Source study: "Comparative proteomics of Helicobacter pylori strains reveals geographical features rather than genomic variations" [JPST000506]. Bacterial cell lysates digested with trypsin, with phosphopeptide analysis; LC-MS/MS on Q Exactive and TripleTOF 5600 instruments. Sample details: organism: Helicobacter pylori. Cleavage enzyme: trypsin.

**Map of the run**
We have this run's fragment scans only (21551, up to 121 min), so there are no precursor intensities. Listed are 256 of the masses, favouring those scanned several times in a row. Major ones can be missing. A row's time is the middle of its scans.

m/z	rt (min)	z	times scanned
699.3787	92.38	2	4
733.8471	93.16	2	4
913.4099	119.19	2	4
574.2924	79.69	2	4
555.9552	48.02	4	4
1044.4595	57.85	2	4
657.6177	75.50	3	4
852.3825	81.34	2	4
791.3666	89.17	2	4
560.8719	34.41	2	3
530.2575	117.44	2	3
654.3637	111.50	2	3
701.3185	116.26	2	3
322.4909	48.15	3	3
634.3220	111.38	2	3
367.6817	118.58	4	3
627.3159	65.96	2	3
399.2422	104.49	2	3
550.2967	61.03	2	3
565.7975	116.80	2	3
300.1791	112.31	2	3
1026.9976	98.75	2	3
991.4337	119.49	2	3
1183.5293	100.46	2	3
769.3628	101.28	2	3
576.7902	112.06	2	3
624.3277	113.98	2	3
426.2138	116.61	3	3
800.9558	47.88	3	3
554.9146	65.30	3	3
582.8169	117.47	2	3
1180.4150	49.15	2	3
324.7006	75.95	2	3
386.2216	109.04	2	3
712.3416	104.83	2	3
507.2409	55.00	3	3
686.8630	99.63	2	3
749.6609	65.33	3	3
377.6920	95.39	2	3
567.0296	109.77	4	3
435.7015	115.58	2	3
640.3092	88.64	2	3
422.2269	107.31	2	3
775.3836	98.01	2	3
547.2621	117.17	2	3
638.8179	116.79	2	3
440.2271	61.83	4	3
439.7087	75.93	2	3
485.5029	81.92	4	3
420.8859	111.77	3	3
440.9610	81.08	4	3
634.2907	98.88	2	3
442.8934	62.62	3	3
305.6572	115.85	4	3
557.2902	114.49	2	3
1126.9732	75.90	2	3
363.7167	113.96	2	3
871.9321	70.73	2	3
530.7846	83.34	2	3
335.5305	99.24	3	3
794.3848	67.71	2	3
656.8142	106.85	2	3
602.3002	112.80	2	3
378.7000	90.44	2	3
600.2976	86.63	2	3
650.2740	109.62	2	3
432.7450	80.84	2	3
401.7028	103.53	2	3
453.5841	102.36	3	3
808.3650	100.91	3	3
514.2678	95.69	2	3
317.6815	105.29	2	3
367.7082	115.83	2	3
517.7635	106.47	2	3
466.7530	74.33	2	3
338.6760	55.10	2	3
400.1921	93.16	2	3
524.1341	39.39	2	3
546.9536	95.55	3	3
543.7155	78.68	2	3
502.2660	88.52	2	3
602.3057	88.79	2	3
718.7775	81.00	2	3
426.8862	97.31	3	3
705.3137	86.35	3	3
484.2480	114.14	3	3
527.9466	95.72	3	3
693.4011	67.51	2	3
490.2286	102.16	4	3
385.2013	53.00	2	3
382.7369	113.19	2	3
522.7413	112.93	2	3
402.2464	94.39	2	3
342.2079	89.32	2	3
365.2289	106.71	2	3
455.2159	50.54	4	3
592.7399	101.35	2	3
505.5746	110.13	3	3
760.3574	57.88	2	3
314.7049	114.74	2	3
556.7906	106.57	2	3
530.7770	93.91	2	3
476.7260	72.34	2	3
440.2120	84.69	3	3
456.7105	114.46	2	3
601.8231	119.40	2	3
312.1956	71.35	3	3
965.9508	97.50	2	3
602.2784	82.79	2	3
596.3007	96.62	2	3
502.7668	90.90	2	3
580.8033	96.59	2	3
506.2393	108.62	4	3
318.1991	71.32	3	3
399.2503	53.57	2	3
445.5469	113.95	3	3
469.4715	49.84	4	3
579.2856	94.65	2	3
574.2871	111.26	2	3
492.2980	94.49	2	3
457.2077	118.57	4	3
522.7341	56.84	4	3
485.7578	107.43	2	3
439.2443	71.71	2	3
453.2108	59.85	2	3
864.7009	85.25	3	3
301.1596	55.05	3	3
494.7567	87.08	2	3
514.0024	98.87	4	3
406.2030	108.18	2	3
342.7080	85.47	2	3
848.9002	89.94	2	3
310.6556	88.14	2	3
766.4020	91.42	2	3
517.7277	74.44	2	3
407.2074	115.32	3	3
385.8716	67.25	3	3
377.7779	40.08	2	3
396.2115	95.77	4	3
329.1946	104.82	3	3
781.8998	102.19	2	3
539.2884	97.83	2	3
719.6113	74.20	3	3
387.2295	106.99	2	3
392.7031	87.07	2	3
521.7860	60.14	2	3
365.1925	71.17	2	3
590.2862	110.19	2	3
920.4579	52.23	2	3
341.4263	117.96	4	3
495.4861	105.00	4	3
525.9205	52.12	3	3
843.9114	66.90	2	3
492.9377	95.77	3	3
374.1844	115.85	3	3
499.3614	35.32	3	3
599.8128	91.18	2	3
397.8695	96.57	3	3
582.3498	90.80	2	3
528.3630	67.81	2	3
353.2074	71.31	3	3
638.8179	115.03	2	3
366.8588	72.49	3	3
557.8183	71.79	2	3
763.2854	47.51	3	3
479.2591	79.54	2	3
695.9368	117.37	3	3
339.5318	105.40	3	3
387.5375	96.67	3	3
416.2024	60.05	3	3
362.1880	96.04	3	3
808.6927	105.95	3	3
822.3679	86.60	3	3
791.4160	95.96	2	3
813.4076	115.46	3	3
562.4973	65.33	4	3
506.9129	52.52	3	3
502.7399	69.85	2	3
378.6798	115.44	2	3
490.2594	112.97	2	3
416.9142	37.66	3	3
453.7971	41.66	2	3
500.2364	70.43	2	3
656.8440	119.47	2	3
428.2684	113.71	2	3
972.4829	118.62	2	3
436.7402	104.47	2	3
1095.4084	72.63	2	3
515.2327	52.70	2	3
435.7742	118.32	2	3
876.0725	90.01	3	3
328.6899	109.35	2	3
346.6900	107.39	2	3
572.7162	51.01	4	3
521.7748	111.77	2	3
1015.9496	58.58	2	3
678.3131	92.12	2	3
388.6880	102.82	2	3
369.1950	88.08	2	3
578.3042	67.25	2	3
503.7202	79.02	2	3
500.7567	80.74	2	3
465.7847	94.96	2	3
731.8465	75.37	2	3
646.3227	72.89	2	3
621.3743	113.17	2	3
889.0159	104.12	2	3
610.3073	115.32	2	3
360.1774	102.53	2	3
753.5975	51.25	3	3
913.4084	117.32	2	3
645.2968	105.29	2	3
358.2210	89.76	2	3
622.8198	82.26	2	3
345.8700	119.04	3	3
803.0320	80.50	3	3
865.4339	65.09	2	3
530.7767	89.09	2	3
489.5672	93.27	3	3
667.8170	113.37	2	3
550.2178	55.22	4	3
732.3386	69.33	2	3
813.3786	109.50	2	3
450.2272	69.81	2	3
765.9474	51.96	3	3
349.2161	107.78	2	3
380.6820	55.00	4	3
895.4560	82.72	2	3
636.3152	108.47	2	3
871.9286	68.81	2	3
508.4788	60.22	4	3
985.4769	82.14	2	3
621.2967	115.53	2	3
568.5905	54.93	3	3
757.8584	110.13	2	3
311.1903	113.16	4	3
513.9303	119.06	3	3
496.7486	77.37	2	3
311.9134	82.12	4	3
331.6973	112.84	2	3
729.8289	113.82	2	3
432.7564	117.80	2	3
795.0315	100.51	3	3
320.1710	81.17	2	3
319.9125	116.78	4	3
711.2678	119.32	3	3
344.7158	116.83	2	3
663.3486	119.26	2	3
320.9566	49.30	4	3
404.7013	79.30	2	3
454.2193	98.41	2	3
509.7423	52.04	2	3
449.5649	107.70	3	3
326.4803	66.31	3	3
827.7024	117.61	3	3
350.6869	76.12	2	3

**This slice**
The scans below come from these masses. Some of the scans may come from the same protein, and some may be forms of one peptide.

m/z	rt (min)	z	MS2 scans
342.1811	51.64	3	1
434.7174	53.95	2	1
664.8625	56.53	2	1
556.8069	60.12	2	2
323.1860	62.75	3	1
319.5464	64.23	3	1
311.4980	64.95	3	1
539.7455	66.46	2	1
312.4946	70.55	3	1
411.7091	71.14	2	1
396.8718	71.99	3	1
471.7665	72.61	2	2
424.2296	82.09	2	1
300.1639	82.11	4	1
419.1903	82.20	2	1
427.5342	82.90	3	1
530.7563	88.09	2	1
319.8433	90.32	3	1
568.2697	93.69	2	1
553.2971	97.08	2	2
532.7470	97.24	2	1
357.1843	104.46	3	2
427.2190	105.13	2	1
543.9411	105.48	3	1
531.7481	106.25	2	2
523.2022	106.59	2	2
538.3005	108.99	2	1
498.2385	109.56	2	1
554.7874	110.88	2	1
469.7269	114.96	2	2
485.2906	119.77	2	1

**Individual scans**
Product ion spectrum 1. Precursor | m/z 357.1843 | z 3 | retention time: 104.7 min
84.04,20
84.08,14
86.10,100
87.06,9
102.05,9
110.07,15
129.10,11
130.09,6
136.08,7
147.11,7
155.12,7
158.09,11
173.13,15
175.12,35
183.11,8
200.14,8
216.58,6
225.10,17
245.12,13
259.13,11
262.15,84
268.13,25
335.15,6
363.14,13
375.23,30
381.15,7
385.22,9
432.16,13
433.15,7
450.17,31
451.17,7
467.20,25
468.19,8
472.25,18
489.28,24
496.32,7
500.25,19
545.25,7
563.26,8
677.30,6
Peak assignments: y1 +R = 175.12, y2 +S = 262.15, y3 +I = 375.23, y4 +N = 489.28, b3 +ENH = 381.15, y1-NH3 = 158.09, y2-NH3 = 245.12, y4-NH3 = 472.25, b3-H2O = 363.14, b4-H2O = 450.17, b5-H2O = 563.26, b6-H2O = 677.30, a1 = 102.05, internal HS = 225.10, E-H2O immonium = 84.04, L/I immonium = 86.10, N immonium = 87.06, H immonium = 110.07
Best match: ENHSINISR
Probability: 99%
From: Small ribosomal subunit protein bS1 (rpsA, P56008)

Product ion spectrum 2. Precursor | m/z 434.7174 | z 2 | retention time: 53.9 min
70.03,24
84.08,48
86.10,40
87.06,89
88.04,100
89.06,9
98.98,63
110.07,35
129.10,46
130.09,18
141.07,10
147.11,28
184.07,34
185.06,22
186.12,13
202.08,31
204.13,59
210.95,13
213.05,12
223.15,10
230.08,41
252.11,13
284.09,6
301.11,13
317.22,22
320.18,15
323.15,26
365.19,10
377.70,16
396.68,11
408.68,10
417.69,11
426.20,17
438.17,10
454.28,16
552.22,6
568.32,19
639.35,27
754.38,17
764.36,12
Peak assignments: y1 +K = 147.11, y2 +G = 204.13, y3 +I = 317.22, y4 +H = 454.28, y5 +N = 568.32, y6 +A = 639.35, y6(2+) = 320.18, y7 +D = 754.38, y7(2+) = 377.70, b2 +ND = 230.08, b3 +A = 301.11, b5 +NH = 552.22, y1-H2O = 129.10, y1-NH3 = 130.09, y2-H2O = 186.12, b2-NH3 = 213.05, b3-NH3 = 284.09, a1 = 87.06, a2 = 202.08, p-NH3(2+) = 426.20, internal NH = 252.11, internal ANH = 323.15, internal NHI = 365.19, internal DANH = 438.17, K-NH3 immonium = 84.08, L/I immonium = 86.10, D immonium = 88.04, H immonium = 110.07
Best match: NDANHIGK
Probability: 99%
From: Small ribosomal subunit protein bS1 (rpsA, P56008)

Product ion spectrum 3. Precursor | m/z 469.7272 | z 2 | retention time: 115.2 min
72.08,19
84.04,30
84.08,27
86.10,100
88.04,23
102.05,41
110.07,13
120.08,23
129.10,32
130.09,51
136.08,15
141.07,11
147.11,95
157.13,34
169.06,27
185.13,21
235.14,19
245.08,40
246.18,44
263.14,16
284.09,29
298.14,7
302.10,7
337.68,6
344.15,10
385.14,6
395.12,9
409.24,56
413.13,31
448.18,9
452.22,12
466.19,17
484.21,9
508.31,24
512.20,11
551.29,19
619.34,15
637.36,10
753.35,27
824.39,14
Peak assignments: y1 +K = 147.11, y2 +V = 246.18, y3 +Y = 409.24, y4 +V = 508.31, y5 +E = 637.36, b3 +EGD = 302.10, y1-H2O = 129.10, y1-NH3 = 130.09, y5-H2O = 619.34, b2-H2O = 169.06, b3-H2O = 284.09, b4-H2O = 413.13, b5-H2O = 512.20, a1 = 102.05, internal VY-CO = 235.14, internal DE = 245.08, internal VY = 263.14, internal DEV = 344.15, V immonium = 72.08, E-H2O immonium = 84.04, K-NH3 immonium = 84.08, D immonium = 88.04, Y immonium = 136.08
Best match: EGDEVYVK
Probability: 99%
From: Small ribosomal subunit protein bS1 (rpsA, P56008)

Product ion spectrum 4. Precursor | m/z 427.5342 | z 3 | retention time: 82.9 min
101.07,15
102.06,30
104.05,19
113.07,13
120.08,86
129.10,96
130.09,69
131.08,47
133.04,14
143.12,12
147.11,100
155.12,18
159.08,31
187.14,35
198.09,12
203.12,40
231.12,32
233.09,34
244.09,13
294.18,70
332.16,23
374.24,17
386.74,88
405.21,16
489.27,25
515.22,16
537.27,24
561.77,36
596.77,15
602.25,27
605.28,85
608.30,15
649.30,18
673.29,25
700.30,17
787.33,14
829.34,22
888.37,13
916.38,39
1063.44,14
Peak assignments: y1 +K = 147.11, y2 +F = 294.18, y4 +NE = 537.27, y5 +A = 608.30, y9(2+) = 561.77, y10(2+) +S = 605.28, b2 +AS = 159.08, b6 = 673.29, y1-H2O = 129.10, y1-NH3 = 130.09, y3-H2O = 405.21, y10-NH3(2+) = 596.77, a2 = 131.08, internal NE = 244.09, internal ERND = 515.22, E immonium = 102.06, F immonium = 120.08
Best match: ASERNDANEFK
Probability: 99%
From: 50S ribosomal protein L22 (HK440_03265, A0AAE7DU84)

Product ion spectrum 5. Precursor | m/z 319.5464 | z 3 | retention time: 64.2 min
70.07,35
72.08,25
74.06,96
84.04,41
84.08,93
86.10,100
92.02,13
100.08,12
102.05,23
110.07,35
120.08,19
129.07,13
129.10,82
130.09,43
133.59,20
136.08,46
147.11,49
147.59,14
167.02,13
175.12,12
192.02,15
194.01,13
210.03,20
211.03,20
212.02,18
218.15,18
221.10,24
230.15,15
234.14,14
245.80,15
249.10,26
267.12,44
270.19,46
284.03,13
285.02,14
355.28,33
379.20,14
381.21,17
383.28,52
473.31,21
Peak assignments: y1 +K = 147.11, y1(2+) = 74.06, y4 +PTK = 473.31, b2 +RL = 270.19, b3 +I = 383.28, y1-H2O = 129.10, y1-NH3 = 130.09, a3 = 355.28, P immonium = 70.07, K-NH3 immonium = 84.08, L/I immonium = 86.10
Best match: RLITPTKK
Probability: 95%
From: Protein hydE (F7218_07505, A0A7K1P1W0)

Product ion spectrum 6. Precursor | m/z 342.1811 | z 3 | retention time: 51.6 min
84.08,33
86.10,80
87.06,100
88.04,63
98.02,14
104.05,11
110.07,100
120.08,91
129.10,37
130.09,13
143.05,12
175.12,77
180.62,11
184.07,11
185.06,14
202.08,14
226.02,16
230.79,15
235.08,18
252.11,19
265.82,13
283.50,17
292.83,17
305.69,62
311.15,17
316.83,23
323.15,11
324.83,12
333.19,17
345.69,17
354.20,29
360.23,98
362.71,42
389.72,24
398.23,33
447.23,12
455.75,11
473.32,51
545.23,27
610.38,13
Compared with scan 2, the neutral mass is about 156.10 Da heavier. Moved by the same mass, divided by the ion's charge: scan 2's y2 to 360.23 (y3 here), y3 to 473.32 (y4 here), y4 to 610.38 (y5 here), y6(2+) to 398.23 (y7(2+) here), y7(2+) to 455.75 (y8(2+) here).
Peak assignments: y1 +R = 175.12, y3 +GK = 360.23, y3(2+) = 180.62, y4 +I = 473.32, y5 +H = 610.38, y5(2+) = 305.69, y6(2+) +N = 362.71, y7(2+) +A = 398.23, y7(3+) = 265.82, y8(2+) +D = 455.75, y6-NH3(2+) = 354.20, y7-NH3(2+) = 389.72, y8-NH3(2+) = 447.23, a1 = 87.06, a2 = 202.08, internal NH = 252.11, internal ANH = 323.15, K-NH3 immonium = 84.08, L/I immonium = 86.10, D immonium = 88.04, H immonium = 110.07
Best match: NDANHIGKR
Probability: 99%
From: Small ribosomal subunit protein bS1 (rpsA, P56008)

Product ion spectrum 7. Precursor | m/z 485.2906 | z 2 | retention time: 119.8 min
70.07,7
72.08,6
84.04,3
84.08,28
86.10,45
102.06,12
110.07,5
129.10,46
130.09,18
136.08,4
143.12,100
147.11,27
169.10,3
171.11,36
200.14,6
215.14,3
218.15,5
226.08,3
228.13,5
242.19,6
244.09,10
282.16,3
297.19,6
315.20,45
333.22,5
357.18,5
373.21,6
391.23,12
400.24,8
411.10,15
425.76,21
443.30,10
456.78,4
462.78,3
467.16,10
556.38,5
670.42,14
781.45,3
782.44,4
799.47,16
Peak assignments: y1 +K = 147.11, y2 +A = 218.15, y3 +P = 315.20, y4 +K = 443.30, y5 +L = 556.38, y6 +N = 670.42, y7 +E = 799.47, y7(2+) = 400.24, y8(2+) +L = 456.78, b2 +GL = 171.11, y1-H2O = 129.10, y1-NH3 = 130.09, y2-H2O = 200.14, y3-H2O = 297.19, y7-H2O = 781.45, y7-NH3 = 782.44, y7-H2O(2+) = 391.23, a2 = 143.12, internal PA = 169.10, internal EN-H2O = 226.08, internal NL = 228.13, internal LK = 242.19, internal EN = 244.09, internal LEN = 357.18, P immonium = 70.07, E-H2O immonium = 84.04, K-NH3 immonium = 84.08, L/I immonium = 86.10, E immonium = 102.06
Best match: GLENLKPAK
Probability: 99%
From: Large ribosomal subunit protein uL15 (rplO, P56040)

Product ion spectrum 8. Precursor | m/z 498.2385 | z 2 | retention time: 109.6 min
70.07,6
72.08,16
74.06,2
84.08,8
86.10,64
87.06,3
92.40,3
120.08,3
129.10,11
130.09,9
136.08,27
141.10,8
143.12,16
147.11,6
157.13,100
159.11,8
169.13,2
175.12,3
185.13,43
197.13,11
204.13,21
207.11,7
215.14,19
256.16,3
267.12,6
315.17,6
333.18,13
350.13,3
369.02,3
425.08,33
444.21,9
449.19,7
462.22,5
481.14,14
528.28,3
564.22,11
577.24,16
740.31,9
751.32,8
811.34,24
Peak assignments: y1 +K = 147.11, y2 +E[+57.0215] = 333.18, y3 +E = 462.22, y4 +D = 577.24, y5 +Y = 740.31, y6 +A = 811.34, b2 +AI = 185.13, b3 +A = 256.16, y1-H2O = 129.10, y1-NH3 = 130.09, y2-H2O = 315.17, y3-H2O = 444.21, a2 = 157.13, internal AYD = 350.13, K-NH3 immonium = 84.08, L/I immonium = 86.10, Y immonium = 136.08
Best match: AIAYDEE[+57.0215]K
Probability: 75%
From: a variant or close relative of Small ribosomal subunit protein bS1 (rpsA, P56008), if the peptide is right

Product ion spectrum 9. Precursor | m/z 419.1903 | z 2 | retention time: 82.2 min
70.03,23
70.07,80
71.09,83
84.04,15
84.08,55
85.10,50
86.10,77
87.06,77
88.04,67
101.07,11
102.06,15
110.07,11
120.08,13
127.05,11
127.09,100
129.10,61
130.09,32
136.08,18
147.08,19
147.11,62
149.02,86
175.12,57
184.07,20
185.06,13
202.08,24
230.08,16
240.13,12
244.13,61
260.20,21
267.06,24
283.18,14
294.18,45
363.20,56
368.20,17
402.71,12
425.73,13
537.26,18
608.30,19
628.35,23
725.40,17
Against scan 4, the neutral mass is about 443.21 Da lighter. Recurring here: that scan's y1, y2, y4 and y5. Shifted by that mass: that scan's b6 to 230.08 (b2 here).
Peak assignments: y1 +K = 147.11, y2 +F = 294.18, y4 +NE = 537.26, y5 +A = 608.30, b2 +ND = 230.08, y1-H2O = 129.10, y1-NH3 = 130.09, a1 = 87.06, a2 = 202.08, E-H2O immonium = 84.04, K-NH3 immonium = 84.08, D immonium = 88.04, E immonium = 102.06, F immonium = 120.08
Best match: NDANEFK
Probability: 98%
From: 50S ribosomal protein L22 (HK440_03265, A0AAE7DU84)

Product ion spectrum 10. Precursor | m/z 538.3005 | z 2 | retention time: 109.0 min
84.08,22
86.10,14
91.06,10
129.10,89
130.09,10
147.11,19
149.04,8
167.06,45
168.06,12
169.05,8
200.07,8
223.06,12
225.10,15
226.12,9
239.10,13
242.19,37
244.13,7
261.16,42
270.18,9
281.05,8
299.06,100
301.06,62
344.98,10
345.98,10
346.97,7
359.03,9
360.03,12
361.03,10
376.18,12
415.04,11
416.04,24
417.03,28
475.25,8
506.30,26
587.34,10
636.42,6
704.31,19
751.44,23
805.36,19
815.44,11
Peak assignments: y1 +K = 147.11, y2 +N = 261.16, y3 +D = 376.18, b5 = 587.34, b7 +LD = 815.44, y1-H2O = 129.10, y1-NH3 = 130.09, y2-NH3 = 244.13, b7-CH4SO = 751.44, p-CH4SO(2+) = 506.30, K-NH3 immonium = 84.08, L/I immonium = 86.10
Best match: RM[+15.9949]AIVLDNK
Probability: 99%
From: Protein translocase subunit SecD (secD, O26074)

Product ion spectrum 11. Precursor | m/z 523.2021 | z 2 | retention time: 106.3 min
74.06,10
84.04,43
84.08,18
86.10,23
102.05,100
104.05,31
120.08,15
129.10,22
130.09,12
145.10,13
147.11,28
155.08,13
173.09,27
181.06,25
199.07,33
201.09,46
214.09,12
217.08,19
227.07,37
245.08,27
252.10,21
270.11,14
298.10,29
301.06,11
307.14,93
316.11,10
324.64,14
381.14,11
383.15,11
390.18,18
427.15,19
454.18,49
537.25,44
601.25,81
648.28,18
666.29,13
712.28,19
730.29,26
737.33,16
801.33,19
Peak assignments: y1 +K = 147.11, y2 +C[+57.0215] = 307.14, y3 +M[+15.9949] = 454.18, y4 +F = 601.25, y5 +E = 730.29, y6 +A = 801.33, b2 +ED = 245.08, b3 +A = 316.11, y1-H2O = 129.10, y1-NH3 = 130.09, y3-CH4SO = 390.18, y4-CH4SO = 537.25, y5-CH4SO = 666.29, y5-H2O = 712.28, y6-CH4SO = 737.33, b2-H2O = 227.07, b3-H2O = 298.10, b4-H2O = 427.15, a1 = 102.05, a2 = 217.08, internal AE-CO = 173.09, internal AE = 201.09, E-H2O immonium = 84.04, K-NH3 immonium = 84.08, M immonium = 104.05, F immonium = 120.08
Best match: EDAEFM[+15.9949]C[+57.0215]K
Probability: 99%
From: Urease accessory protein UreG (ureG, Q09066)

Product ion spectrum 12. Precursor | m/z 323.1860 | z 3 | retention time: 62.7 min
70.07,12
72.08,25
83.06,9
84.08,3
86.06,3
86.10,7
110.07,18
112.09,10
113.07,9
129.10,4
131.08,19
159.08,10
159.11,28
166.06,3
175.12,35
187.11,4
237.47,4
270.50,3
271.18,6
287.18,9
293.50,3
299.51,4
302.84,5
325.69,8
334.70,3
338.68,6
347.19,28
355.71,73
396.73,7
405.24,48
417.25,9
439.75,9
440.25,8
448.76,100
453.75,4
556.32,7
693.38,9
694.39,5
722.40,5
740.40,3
Peak assignments: y1 +R = 175.12, y3 +LE = 417.25, y4(2+) +R = 287.18, y5(2+) +H = 355.71, y5(3+) = 237.47, y6(2+) +V = 405.24, y6(3+) = 270.50, y7(2+) +S = 448.76, y7(3+) = 299.51, b2 +AS = 159.08, y4-NH3 = 556.32, y5-NH3 = 693.38, y5-NH3(2+) = 347.19, y6-NH3(2+) = 396.73, y7-H2O(2+) = 439.75, y7-NH3(2+) = 440.25, a2 = 131.08, internal SV-CO = 159.11, internal SV = 187.11, V immonium = 72.08, L/I immonium = 86.10, H immonium = 110.07, R-NH3 immonium = 112.09
Best match: ASVHRLER
Probability: 99%
From: Small ribosomal subunit protein bS1 (rpsA, P56008)

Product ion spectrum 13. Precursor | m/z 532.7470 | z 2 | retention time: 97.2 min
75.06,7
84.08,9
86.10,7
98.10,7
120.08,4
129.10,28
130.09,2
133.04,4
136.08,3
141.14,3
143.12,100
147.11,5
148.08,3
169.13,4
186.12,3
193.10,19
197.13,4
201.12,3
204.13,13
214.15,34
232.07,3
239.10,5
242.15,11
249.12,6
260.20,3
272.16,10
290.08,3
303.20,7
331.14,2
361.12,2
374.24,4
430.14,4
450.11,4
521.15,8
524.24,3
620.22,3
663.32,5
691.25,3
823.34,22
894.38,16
Peak assignments: y1 +K = 147.11, y2 +G = 204.13, y3 +V = 303.20, y4 +A = 374.24, y6 +EC[+57.0215] = 663.32, y7 +C[+57.0215] = 823.34, y8 +A = 894.38, b2 +[+57.0215]-IA = 242.15, b5 +C[+57.0215]EC[+57.0215] = 691.25, y1-H2O = 129.10, y1-NH3 = 130.09, y2-H2O = 186.12, a1 = 143.12, a2 = 214.15, p-NH3(2+) = 524.24, internal AC[+57.0215] = 232.07, internal C[+57.0215]E = 290.08, internal C[+57.0215]AV = 331.14, internal AC[+57.0215]E = 361.12, internal C[+57.0215]EC[+57.0215] = 450.11, internal AC[+57.0215]EC[+57.0215] = 521.15, K-NH3 immonium = 84.08, L/I immonium = 86.10, C(cam) immonium = 133.04
Best match: [+57.0215]-IAC[+57.0215]EC[+57.0215]AVGK
Probability: 85%
From: UDP-glucose 4-epimerase (AM496_02940, A0ABD4B601)

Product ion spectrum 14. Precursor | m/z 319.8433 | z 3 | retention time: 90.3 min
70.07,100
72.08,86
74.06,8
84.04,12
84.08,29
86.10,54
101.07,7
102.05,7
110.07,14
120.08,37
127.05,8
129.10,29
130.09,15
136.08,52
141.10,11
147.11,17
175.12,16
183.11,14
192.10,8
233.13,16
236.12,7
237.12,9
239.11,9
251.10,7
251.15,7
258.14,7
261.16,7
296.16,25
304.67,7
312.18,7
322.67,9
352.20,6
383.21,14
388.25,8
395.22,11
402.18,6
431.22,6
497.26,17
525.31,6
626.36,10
Peak assignments: y1 +K = 147.11, y1(2+) = 74.06, y3 +LQ = 388.25, y4 +H = 525.31, y5 +T = 626.36, y6(2+) +Y = 395.22, y7(3+) +P = 296.16, y1-H2O = 129.10, y1-NH3 = 130.09, y2-NH3 = 258.14, a2 = 141.10, internal TH = 239.11, internal HL = 251.15, internal THL = 352.20, internal YTH = 402.18, P immonium = 70.07, Q-NH3 immonium = 84.04, K-NH3 immonium = 84.08, L/I immonium = 86.10, Q immonium = 101.07, H immonium = 110.07, Y immonium = 136.08
Best match: APYTHLQK
Probability: 99%
From: a variant or close relative of Anthranilate phosphoribosyltransferase (trpD, P56737)

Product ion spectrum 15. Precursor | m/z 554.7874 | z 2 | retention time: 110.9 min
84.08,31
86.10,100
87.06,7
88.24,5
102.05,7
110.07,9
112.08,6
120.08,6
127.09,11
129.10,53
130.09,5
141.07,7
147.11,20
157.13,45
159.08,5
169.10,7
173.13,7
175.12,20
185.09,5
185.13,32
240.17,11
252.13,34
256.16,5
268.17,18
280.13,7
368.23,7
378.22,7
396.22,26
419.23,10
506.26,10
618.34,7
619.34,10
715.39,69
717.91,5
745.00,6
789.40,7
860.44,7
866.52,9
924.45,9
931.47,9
Peak assignments: y1 +K = 147.11, y4 +TGN = 419.23, y5 +S = 506.26, y6 +L = 619.34, y9 +ASM[+15.9949] = 924.45, b2 +IA = 185.13, b3 +A = 256.16, y1-H2O = 129.10, y1-NH3 = 130.09, y8-CH4SO = 789.40, y9-CH4SO = 860.44, a2 = 157.13, K-NH3 immonium = 84.08, L/I immonium = 86.10, N immonium = 87.06
Best match: IAASM[+15.9949]LSTGNK
Probability: 99%
From: KpsF/GutQ family sugar-phosphate isomerase (F7218_07120, A0A7K1P1P6)

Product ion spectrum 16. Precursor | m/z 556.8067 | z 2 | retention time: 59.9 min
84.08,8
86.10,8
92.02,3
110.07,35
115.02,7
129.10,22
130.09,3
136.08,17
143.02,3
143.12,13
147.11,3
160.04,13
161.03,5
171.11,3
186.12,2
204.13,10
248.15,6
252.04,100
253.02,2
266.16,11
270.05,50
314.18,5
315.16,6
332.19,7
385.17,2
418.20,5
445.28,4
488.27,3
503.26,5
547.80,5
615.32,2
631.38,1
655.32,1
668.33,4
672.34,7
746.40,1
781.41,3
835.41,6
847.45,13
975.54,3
Peak assignments: y1 +K = 147.11, y2 +G = 204.13, y3 +Q = 332.19, y4 +I = 445.28, y6 +SV = 631.38, y7 +D = 746.40, y8 +T = 847.45, y9 +K = 975.54, y9(2+) = 488.27, b2 +HK = 266.16, b6 = 668.33, b7 +I = 781.41, y1-H2O = 129.10, y1-NH3 = 130.09, y2-H2O = 186.12, y3-H2O = 314.18, y3-NH3 = 315.16, b2-H2O = 248.15, p-H2O(2+) = 547.80, K-NH3 immonium = 84.08, L/I immonium = 86.10, H immonium = 110.07
Best match: HKTDSVIQGK
Probability: 99%
From: Small ribosomal subunit protein bS1 (rpsA, P56008)

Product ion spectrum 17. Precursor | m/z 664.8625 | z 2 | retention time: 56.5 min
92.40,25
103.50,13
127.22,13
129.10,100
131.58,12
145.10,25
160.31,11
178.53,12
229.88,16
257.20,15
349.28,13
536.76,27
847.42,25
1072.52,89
Peak assignments: y7 = 847.42, y9 +PQ = 1072.52, y9(2+) = 536.76, b2 +KK = 257.20, y1-H2O = 129.10
Best match: KKPQTLDENQK
Probability: 60%
From: ATP-dependent metallopeptidase FtsH/Yme1/Tma family protein (RGC63_03380, A0AAW9KCV8), if the peptide is right

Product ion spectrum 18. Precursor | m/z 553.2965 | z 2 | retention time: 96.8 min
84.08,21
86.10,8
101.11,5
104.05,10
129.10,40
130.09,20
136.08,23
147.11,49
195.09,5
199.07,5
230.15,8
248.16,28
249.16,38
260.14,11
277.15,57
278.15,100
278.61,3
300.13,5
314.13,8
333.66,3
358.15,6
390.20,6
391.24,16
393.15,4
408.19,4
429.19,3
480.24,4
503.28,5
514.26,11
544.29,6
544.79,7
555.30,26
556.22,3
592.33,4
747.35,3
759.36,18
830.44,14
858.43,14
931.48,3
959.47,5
Peak assignments: y1 +K = 147.11, y2 +T = 248.16, y6 = 592.33, b4 = 514.26, b7 +TSG = 759.36, b8 +V = 858.43, b9 +T = 959.47, b9(2+) = 480.24, y1-H2O = 129.10, y1-NH3 = 130.09, y2-H2O = 230.15, y9-H2O = 931.48, a8 = 830.44, p-H2O(2+) = 544.29, p-NH3(2+) = 544.79, K-NH3 immonium = 84.08, L/I immonium = 86.10, K immonium = 101.11
Best match: RELDTSGVTK
Probability: 90%
From: Plasminogen-binding protein PgbA (pgbA, Q9ZLW8)

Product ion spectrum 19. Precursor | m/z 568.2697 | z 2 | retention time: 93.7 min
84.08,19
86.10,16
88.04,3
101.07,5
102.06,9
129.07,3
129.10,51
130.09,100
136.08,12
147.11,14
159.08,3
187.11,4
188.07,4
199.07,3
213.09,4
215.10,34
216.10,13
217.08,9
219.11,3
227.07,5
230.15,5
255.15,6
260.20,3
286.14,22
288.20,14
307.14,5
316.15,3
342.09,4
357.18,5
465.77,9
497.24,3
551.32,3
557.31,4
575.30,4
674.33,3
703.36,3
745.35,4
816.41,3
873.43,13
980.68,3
Peak assignments: nothing assigned
Best match: no confident match

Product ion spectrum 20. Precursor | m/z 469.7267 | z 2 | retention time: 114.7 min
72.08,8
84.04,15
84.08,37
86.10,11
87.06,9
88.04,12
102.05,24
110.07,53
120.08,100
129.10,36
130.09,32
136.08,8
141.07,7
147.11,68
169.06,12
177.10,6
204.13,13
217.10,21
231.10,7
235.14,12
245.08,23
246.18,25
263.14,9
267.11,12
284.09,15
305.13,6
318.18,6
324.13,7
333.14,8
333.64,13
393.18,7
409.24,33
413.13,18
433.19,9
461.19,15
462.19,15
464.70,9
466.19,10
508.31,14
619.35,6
The same precursor as scan 3. Recurring here: scan 3's y1, y2, y3 and y4.
Peak assignments: y1 +K = 147.11, y2 +V = 246.18, y3 +Y = 409.24, y4 +V = 508.31, y1-H2O = 129.10, y1-NH3 = 130.09, y5-H2O = 619.35, b2-H2O = 169.06, b3-H2O = 284.09, b4-H2O = 413.13, a1 = 102.05, V immonium = 72.08, E-H2O immonium = 84.04, K-NH3 immonium = 84.08, D immonium = 88.04, Y immonium = 136.08
Best match: EGDEVYVK
Probability: 99%
From: Small ribosomal subunit protein bS1 (rpsA, P56008)

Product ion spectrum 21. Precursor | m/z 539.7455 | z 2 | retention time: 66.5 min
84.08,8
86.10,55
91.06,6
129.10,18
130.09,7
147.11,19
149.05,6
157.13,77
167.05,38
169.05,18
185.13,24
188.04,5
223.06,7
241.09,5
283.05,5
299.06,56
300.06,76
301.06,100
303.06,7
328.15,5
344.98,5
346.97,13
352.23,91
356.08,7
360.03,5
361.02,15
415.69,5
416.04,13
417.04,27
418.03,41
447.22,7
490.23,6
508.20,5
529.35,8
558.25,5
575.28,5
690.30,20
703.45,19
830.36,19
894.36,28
Peak assignments: y1 +K = 147.11, y4 +GNE = 447.22, y5 +Q = 575.28, y6 +D = 690.30, y8 +GM[+15.9949] = 894.36, b2 +AL = 185.13, y1-H2O = 129.10, y1-NH3 = 130.09, y5-NH3 = 558.25, y8-CH4SO = 830.36, a2 = 157.13, K-NH3 immonium = 84.08, L/I immonium = 86.10
Best match: ALGM[+15.9949]DQGNEK
Probability: 99%
From: a variant or close relative of Plasminogen-binding protein PgbA (pgbA, Q9ZLW8)

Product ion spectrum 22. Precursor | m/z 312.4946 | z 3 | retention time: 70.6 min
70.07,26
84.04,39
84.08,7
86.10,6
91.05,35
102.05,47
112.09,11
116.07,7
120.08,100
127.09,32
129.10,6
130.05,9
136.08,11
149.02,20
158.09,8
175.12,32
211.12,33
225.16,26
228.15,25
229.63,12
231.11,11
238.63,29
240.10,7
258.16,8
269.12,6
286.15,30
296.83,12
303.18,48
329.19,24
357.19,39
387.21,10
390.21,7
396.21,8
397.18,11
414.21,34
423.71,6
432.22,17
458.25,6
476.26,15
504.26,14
Peak assignments: y1 +R = 175.12, y2 +Q = 303.18, y3 +E = 432.22, b2 +AR = 228.15, b3 +E = 357.19, b4 +F = 504.26, y1-NH3 = 158.09, y2-NH3 = 286.15, y3-H2O = 414.21, y6-H2O(2+) = 423.71, b2-NH3 = 211.12, a3 = 329.19, a4 = 476.26, E-H2O immonium = 84.04, E immonium = 102.05, R-NH3 immonium = 112.09, F immonium = 120.08
Best match: AREFEQR
Probability: 98%
From: Plasminogen-binding protein PgbA (pgbA, Q9ZLW8) (or a close relative)

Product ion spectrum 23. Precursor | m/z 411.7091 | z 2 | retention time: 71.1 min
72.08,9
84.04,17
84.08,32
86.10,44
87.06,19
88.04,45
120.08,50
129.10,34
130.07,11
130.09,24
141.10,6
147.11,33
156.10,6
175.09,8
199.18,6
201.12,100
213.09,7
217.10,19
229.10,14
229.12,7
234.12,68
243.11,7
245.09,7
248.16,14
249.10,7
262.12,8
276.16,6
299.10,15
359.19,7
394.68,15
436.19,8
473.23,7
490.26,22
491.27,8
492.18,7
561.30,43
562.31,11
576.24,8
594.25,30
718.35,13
Peak assignments: y1 +K = 147.11, y2 +T = 248.16, y4 +NQ = 490.26, y5 +A = 561.30, b2 +NF = 262.12, y1-H2O = 129.10, y1-NH3 = 130.09, y3-NH3 = 359.19, y4-NH3 = 473.23, b2-NH3 = 245.09, a1 = 87.06, a2 = 234.12, Q-NH3 immonium = 84.04, K-NH3 immonium = 84.08, F immonium = 120.08
Best match: NFANQTK
Probability: 98%
From: ATPase AAA (AA973_01780, A0A1A9H824)

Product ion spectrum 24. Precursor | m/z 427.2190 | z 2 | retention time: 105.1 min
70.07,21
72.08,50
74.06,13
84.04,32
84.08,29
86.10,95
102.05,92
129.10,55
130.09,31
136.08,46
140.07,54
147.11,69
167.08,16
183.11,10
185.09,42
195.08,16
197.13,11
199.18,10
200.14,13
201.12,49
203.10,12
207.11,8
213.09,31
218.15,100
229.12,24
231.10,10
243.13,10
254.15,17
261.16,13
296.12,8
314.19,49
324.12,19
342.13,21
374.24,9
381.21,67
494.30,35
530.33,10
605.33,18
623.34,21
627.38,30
Peak assignments: y1 +K = 147.11, y2 +A = 218.15, y3 +Y = 381.21, y4 +L = 494.30, y5 +E = 623.34, b2 +ET = 231.10, y1-H2O = 129.10, y1-NH3 = 130.09, y2-H2O = 200.14, y2-NH3 = 201.12, y5-H2O = 605.33, b2-H2O = 213.09, b3-H2O = 342.13, a1 = 102.05, a2 = 203.10, internal EL = 243.13, T immonium = 74.06, E-H2O immonium = 84.04, K-NH3 immonium = 84.08, L/I immonium = 86.10, Y immonium = 136.08
Best match: ETELYAK
Probability: 99%
From: Formamidase (amiF, O25836)

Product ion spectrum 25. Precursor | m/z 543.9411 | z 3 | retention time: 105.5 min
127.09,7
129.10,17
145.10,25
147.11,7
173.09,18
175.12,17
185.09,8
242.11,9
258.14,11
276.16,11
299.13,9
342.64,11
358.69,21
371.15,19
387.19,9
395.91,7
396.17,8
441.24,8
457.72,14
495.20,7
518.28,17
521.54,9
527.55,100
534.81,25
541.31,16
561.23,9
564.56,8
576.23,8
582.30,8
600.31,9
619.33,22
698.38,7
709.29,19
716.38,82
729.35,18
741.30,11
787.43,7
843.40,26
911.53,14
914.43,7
Peak assignments: y1 +K = 147.11, y2 +E = 276.16, y4 +LE = 518.28, y5 +T = 619.33, y6 +P = 716.38, y6(2+) = 358.69, b6 = 600.31, b7 +E = 729.35, b8 +N = 843.40, b9 +A = 914.43, b9(2+) = 457.72, y1-H2O = 129.10, y2-H2O = 258.14, y3-H2O = 387.19, y6-H2O = 698.38, b6-H2O = 582.30, internal PTLE = 441.24
Best match: KANQGTENAPTLEEK
Probability: 99%
From: Plasminogen-binding protein PgbA (pgbA, Q9ZLW8)

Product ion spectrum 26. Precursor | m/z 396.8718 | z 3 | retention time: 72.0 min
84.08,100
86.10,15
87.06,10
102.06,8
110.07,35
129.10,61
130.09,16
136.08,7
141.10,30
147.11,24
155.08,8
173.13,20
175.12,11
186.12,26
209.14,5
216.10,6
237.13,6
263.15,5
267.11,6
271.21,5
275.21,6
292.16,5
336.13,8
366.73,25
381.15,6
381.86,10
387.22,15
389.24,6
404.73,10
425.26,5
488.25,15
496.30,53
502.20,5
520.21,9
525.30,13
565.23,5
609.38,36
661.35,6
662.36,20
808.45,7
Peak assignments: y1 +K = 147.11, y2 +K = 275.21, y4 +SY = 525.30, y4(2+) = 263.15, y7 +PSV = 808.45, y7(2+) = 404.73, b3 +GEH[+57.0215] = 381.15, b5 +PS = 565.23, y1-H2O = 129.10, y1-NH3 = 130.09, K-NH3 immonium = 84.08, E immonium = 102.06, H immonium = 110.07, Y immonium = 136.08
Best match: GEH[+57.0215]PSVSYKK
Probability: 40%
Other possibilities: [+57.0215]-GEHPSVSYKK (confidence 15%); GE[+57.0215]HPSVSYKK (confidence 15%)
From: Small ribosomal subunit protein bS1 (rpsA, P56008), if the peptide is right

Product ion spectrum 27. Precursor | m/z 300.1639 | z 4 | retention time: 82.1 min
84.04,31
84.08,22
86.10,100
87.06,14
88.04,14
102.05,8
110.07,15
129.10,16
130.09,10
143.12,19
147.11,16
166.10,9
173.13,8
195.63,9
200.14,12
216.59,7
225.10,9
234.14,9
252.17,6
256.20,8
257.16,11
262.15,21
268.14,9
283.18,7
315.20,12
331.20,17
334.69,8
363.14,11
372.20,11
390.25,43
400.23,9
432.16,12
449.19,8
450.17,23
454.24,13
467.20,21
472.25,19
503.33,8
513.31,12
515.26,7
Peak assignments: y1 +K = 147.11, y3 +SR = 390.25, y3(2+) = 195.63, y4 +I = 503.33, y4(2+) = 252.17, y1-H2O = 129.10, y1-NH3 = 130.09, b3-H2O = 363.14, b4-H2O = 450.17, a1 = 102.05, internal HS = 225.10, E-H2O immonium = 84.04, K-NH3 immonium = 84.08, L/I immonium = 86.10, N immonium = 87.06, H immonium = 110.07
Best match: ENHSINISRK
Probability: 90%
From: Small ribosomal subunit protein bS1 (rpsA, P56008)

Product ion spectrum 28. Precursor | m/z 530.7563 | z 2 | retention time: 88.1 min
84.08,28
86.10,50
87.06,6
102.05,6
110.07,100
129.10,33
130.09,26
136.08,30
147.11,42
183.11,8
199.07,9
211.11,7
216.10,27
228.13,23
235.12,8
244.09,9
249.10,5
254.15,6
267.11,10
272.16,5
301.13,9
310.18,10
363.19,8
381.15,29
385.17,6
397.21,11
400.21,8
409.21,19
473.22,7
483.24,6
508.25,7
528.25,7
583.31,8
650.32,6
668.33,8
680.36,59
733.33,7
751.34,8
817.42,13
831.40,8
Peak assignments: y1 +K = 147.11, y2 +Y = 310.18, y3 +S = 397.21, y5 +SV = 583.31, y6 +P = 680.36, y7 +H = 817.42, y7(2+) = 409.21, b2 +[+57.0215]-GE = 244.09, b3 +H = 381.15, b7 = 751.34, y1-H2O = 129.10, y1-NH3 = 130.09, y7-H2O(2+) = 400.21, b7-H2O = 733.33, a1 = 87.06, a2 = 216.10, internal HP = 235.12, internal EH-H2O = 249.10, internal EH = 267.11, K-NH3 immonium = 84.08, E immonium = 102.05, H immonium = 110.07, Y immonium = 136.08
Best match: [+57.0215]-GEHPSVSYK
Probability: 60%
Other possibilities: GE[+57.0215]HPSVSYK (confidence 15%)
From: Small ribosomal subunit protein bS1 (rpsA, P56008), if the peptide is right

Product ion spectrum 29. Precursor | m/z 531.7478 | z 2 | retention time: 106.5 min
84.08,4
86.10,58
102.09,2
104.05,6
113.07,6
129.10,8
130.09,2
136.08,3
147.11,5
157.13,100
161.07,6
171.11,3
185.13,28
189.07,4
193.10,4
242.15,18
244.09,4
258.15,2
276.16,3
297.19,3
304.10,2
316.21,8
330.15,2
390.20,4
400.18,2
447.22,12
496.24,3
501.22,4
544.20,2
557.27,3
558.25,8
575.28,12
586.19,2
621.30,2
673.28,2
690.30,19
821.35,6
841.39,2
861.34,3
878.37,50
Against scan 21, this peptide measures about 16.00 Da lighter. Shared peaks include scan 21's b2, y1, y4, y5 and y6. Moved by the same mass: scan 21's y8 to 878.37.
Peak assignments: y1 +K = 147.11, y2 +E = 276.16, y3 +N = 390.20, y4 +G = 447.22, y5 +Q = 575.28, y6 +D = 690.30, y7 +M = 821.35, y8 +G = 878.37, b2 +AL = 185.13, b3 +G = 242.15, y1-H2O = 129.10, y1-NH3 = 130.09, y2-H2O = 258.15, y5-H2O = 557.27, y5-NH3 = 558.25, y6-NH3 = 673.28, y8-NH3 = 861.34, a2 = 157.13, internal GM-CO = 161.07, internal LG = 171.11, internal GM = 189.07, internal DQ = 244.09, internal GMD = 304.10, K-NH3 immonium = 84.08, L/I immonium = 86.10, M immonium = 104.05
Best match: ALGMDQGNEK
Probability: 99%
From: a variant or close relative of Plasminogen-binding protein PgbA (pgbA, Q9ZLW8)

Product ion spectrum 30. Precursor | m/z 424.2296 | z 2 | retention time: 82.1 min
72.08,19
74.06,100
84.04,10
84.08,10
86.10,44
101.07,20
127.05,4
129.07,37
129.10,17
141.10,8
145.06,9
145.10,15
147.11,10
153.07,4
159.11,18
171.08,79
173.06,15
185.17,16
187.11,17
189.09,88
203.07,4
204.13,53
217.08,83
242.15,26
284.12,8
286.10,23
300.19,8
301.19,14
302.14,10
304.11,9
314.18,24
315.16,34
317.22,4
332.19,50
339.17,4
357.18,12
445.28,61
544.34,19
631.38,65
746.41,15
Against scan 16, the neutral mass is about 265.15 Da lighter. Shared peaks include that scan's y1, y2, y3, y4, y6 and y7.
Peak assignments: y1 +K = 147.11, y2 +G = 204.13, y3 +Q = 332.19, y4 +I = 445.28, y5 +V = 544.34, y6 +S = 631.38, y7 +D = 746.41, b2 +TD = 217.08, b3 +S = 304.11, y1-H2O = 129.10, y2-NH3 = 187.11, y3-H2O = 314.18, y3-NH3 = 315.16, b3-H2O = 286.10, a1 = 74.06, a2 = 189.09, internal DS = 203.07, internal IQ = 242.15, internal DSV-H2O = 284.12, internal SVI = 300.19, internal DSV = 302.14, V immonium = 72.08, Q-NH3 immonium = 84.04, K-NH3 immonium = 84.08, L/I immonium = 86.10, Q immonium = 101.07
Best match: TDSVIQGK
Probability: 99%
From: Small ribosomal subunit protein bS1 (rpsA, P56008)

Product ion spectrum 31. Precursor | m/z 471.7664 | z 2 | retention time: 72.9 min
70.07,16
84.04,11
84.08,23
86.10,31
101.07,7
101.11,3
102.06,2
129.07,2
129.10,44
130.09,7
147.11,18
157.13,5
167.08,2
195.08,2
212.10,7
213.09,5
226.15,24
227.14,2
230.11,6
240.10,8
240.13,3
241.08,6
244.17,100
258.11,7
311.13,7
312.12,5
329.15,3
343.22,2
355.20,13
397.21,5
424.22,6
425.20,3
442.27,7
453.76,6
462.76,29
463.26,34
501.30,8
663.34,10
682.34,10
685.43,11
Peak assignments: y1 +K = 147.11, y2 +P = 244.17, y4 +KE = 501.30, y6 +AI = 685.43, y6(2+) = 343.22, b2 +QE = 258.11, b3 +A = 329.15, y1-H2O = 129.10, y1-NH3 = 130.09, y2-H2O = 226.15, y2-NH3 = 227.14, y3-H2O = 355.20, b2-H2O = 240.10, b2-NH3 = 241.08, b3-H2O = 311.13, b3-NH3 = 312.12, b4-H2O = 424.22, b4-NH3 = 425.20, b6-NH3 = 682.34, a1 = 101.07, a2 = 230.11, p-H2O(2+) = 462.76, p-NH3(2+) = 463.26, internal EAIK = 442.27, P immonium = 70.07, E-H2O immonium = 84.04, K-NH3 immonium = 84.08, L/I immonium = 86.10, K immonium = 101.11, E immonium = 102.06
Best match: QEAIKEPK
Probability: 99%
From: Plasminogen-binding protein PgbA (pgbA, Q9ZLW8)

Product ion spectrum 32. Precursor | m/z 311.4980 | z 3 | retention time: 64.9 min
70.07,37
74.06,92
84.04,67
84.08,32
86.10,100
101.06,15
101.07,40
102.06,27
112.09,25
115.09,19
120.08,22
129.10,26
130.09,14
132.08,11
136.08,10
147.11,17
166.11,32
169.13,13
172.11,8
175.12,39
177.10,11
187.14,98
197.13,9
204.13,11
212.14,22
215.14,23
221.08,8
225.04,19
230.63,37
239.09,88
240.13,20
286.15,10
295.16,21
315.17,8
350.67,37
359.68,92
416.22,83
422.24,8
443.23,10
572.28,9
Peak assignments: y1 +R = 175.12, y2(2+) +R = 166.11, y3(2+) +E = 230.63, y4(2+) +E = 295.16, y5(2+) +E = 359.68, y6(2+) +L = 416.22, b2 +TL = 215.14, y3-NH3 = 443.23, y4-NH3 = 572.28, y4-H2O(2+) = 286.15, y5-H2O(2+) = 350.67, b2-H2O = 197.13, a1 = 74.06, a2 = 187.14, E-H2O immonium = 84.04, L/I immonium = 86.10, E immonium = 102.06, R-NH3 immonium = 112.09
Best match: TLEEERR
Probability: 99%
From: Protein translocase subunit SecD (secD, O26074)

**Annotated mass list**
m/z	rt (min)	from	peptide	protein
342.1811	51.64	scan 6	NDANHIGKR	rpsA
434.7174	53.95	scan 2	NDANHIGK	rpsA
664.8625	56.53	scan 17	KKPQTLDENQK (uncertain)	ATP-dependent metallopeptidase FtsH/Yme1/Tma family protein (A0AAW9KCV8), if the peptide is right
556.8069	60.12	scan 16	HKTDSVIQGK	rpsA
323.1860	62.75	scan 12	ASVHRLER	rpsA
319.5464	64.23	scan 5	RLITPTKK	Protein hydE (A0A7K1P1W0)
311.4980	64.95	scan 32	TLEEERR	secD
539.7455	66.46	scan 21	ALGM[+15.9949]DQGNEK	a variant or close relative of pgbA
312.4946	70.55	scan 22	AREFEQR	pgbA (or a close relative)
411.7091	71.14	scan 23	NFANQTK	ATPase AAA (A0A1A9H824)
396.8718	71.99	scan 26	GEH[+57.0215]PSVSYKK (only a guess)	rpsA, if the peptide is right
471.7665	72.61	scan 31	QEAIKEPK	pgbA
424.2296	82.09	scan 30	TDSVIQGK	rpsA
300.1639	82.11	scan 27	ENHSINISRK	rpsA
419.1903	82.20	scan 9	NDANEFK	50S ribosomal protein L22 (A0AAE7DU84)
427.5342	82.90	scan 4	ASERNDANEFK	50S ribosomal protein L22 (A0AAE7DU84)
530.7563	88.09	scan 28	[+57.0215]-GEHPSVSYK (uncertain)	rpsA, if the peptide is right
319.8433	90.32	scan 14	APYTHLQK	a variant or close relative of trpD
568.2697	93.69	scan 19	unknown	-
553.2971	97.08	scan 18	RELDTSGVTK	pgbA
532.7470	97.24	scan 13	[+57.0215]-IAC[+57.0215]EC[+57.0215]AVGK	UDP-glucose 4-epimerase (A0ABD4B601)
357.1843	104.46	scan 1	ENHSINISR	rpsA
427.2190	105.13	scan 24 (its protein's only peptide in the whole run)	ETELYAK	amiF (rests on one peptide)
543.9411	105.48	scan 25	KANQGTENAPTLEEK	pgbA
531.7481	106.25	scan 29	ALGMDQGNEK	a variant or close relative of pgbA
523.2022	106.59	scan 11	EDAEFM[+15.9949]C[+57.0215]K	ureG
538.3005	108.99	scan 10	RM[+15.9949]AIVLDNK	secD
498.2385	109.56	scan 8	AIAYDEE[+57.0215]K (uncertain)	a variant or close relative of rpsA, if the peptide is right
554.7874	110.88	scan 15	IAASM[+15.9949]LSTGNK	KpsF/GutQ family sugar-phosphate isomerase (A0A7K1P1P6)
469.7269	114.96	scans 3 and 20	EGDEVYVK	rpsA
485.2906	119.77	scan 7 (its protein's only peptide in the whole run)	GLENLKPAK	rplO (rests on one peptide)

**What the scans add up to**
- Scans 1, 2, 3, 6, 12, 16, 20, 27 and 30: 8 peptides of Small ribosomal subunit protein bS1 (rpsA, P56008). These scans cover residues 155-163, 174-183, 249-256, 458-467 and 522-529 of its 556 residues. Scans 8, 26 and 28 may belong here too.
- Scans 4 and 9: 2 peptides of 50S ribosomal protein L22 (HK440_03265, A0AAE7DU84). These scans cover residues 102-112 of its 218 residues.
- Scans 10 and 32: 2 peptides of Protein translocase subunit SecD (secD, O26074). These scans cover residues 178-184 and 284-292 of its 525 residues.
- Scans 18, 21, 22, 25, 29 and 31: 5 peptides of Plasminogen-binding protein PgbA (pgbA, Q9ZLW8) or of its close relatives.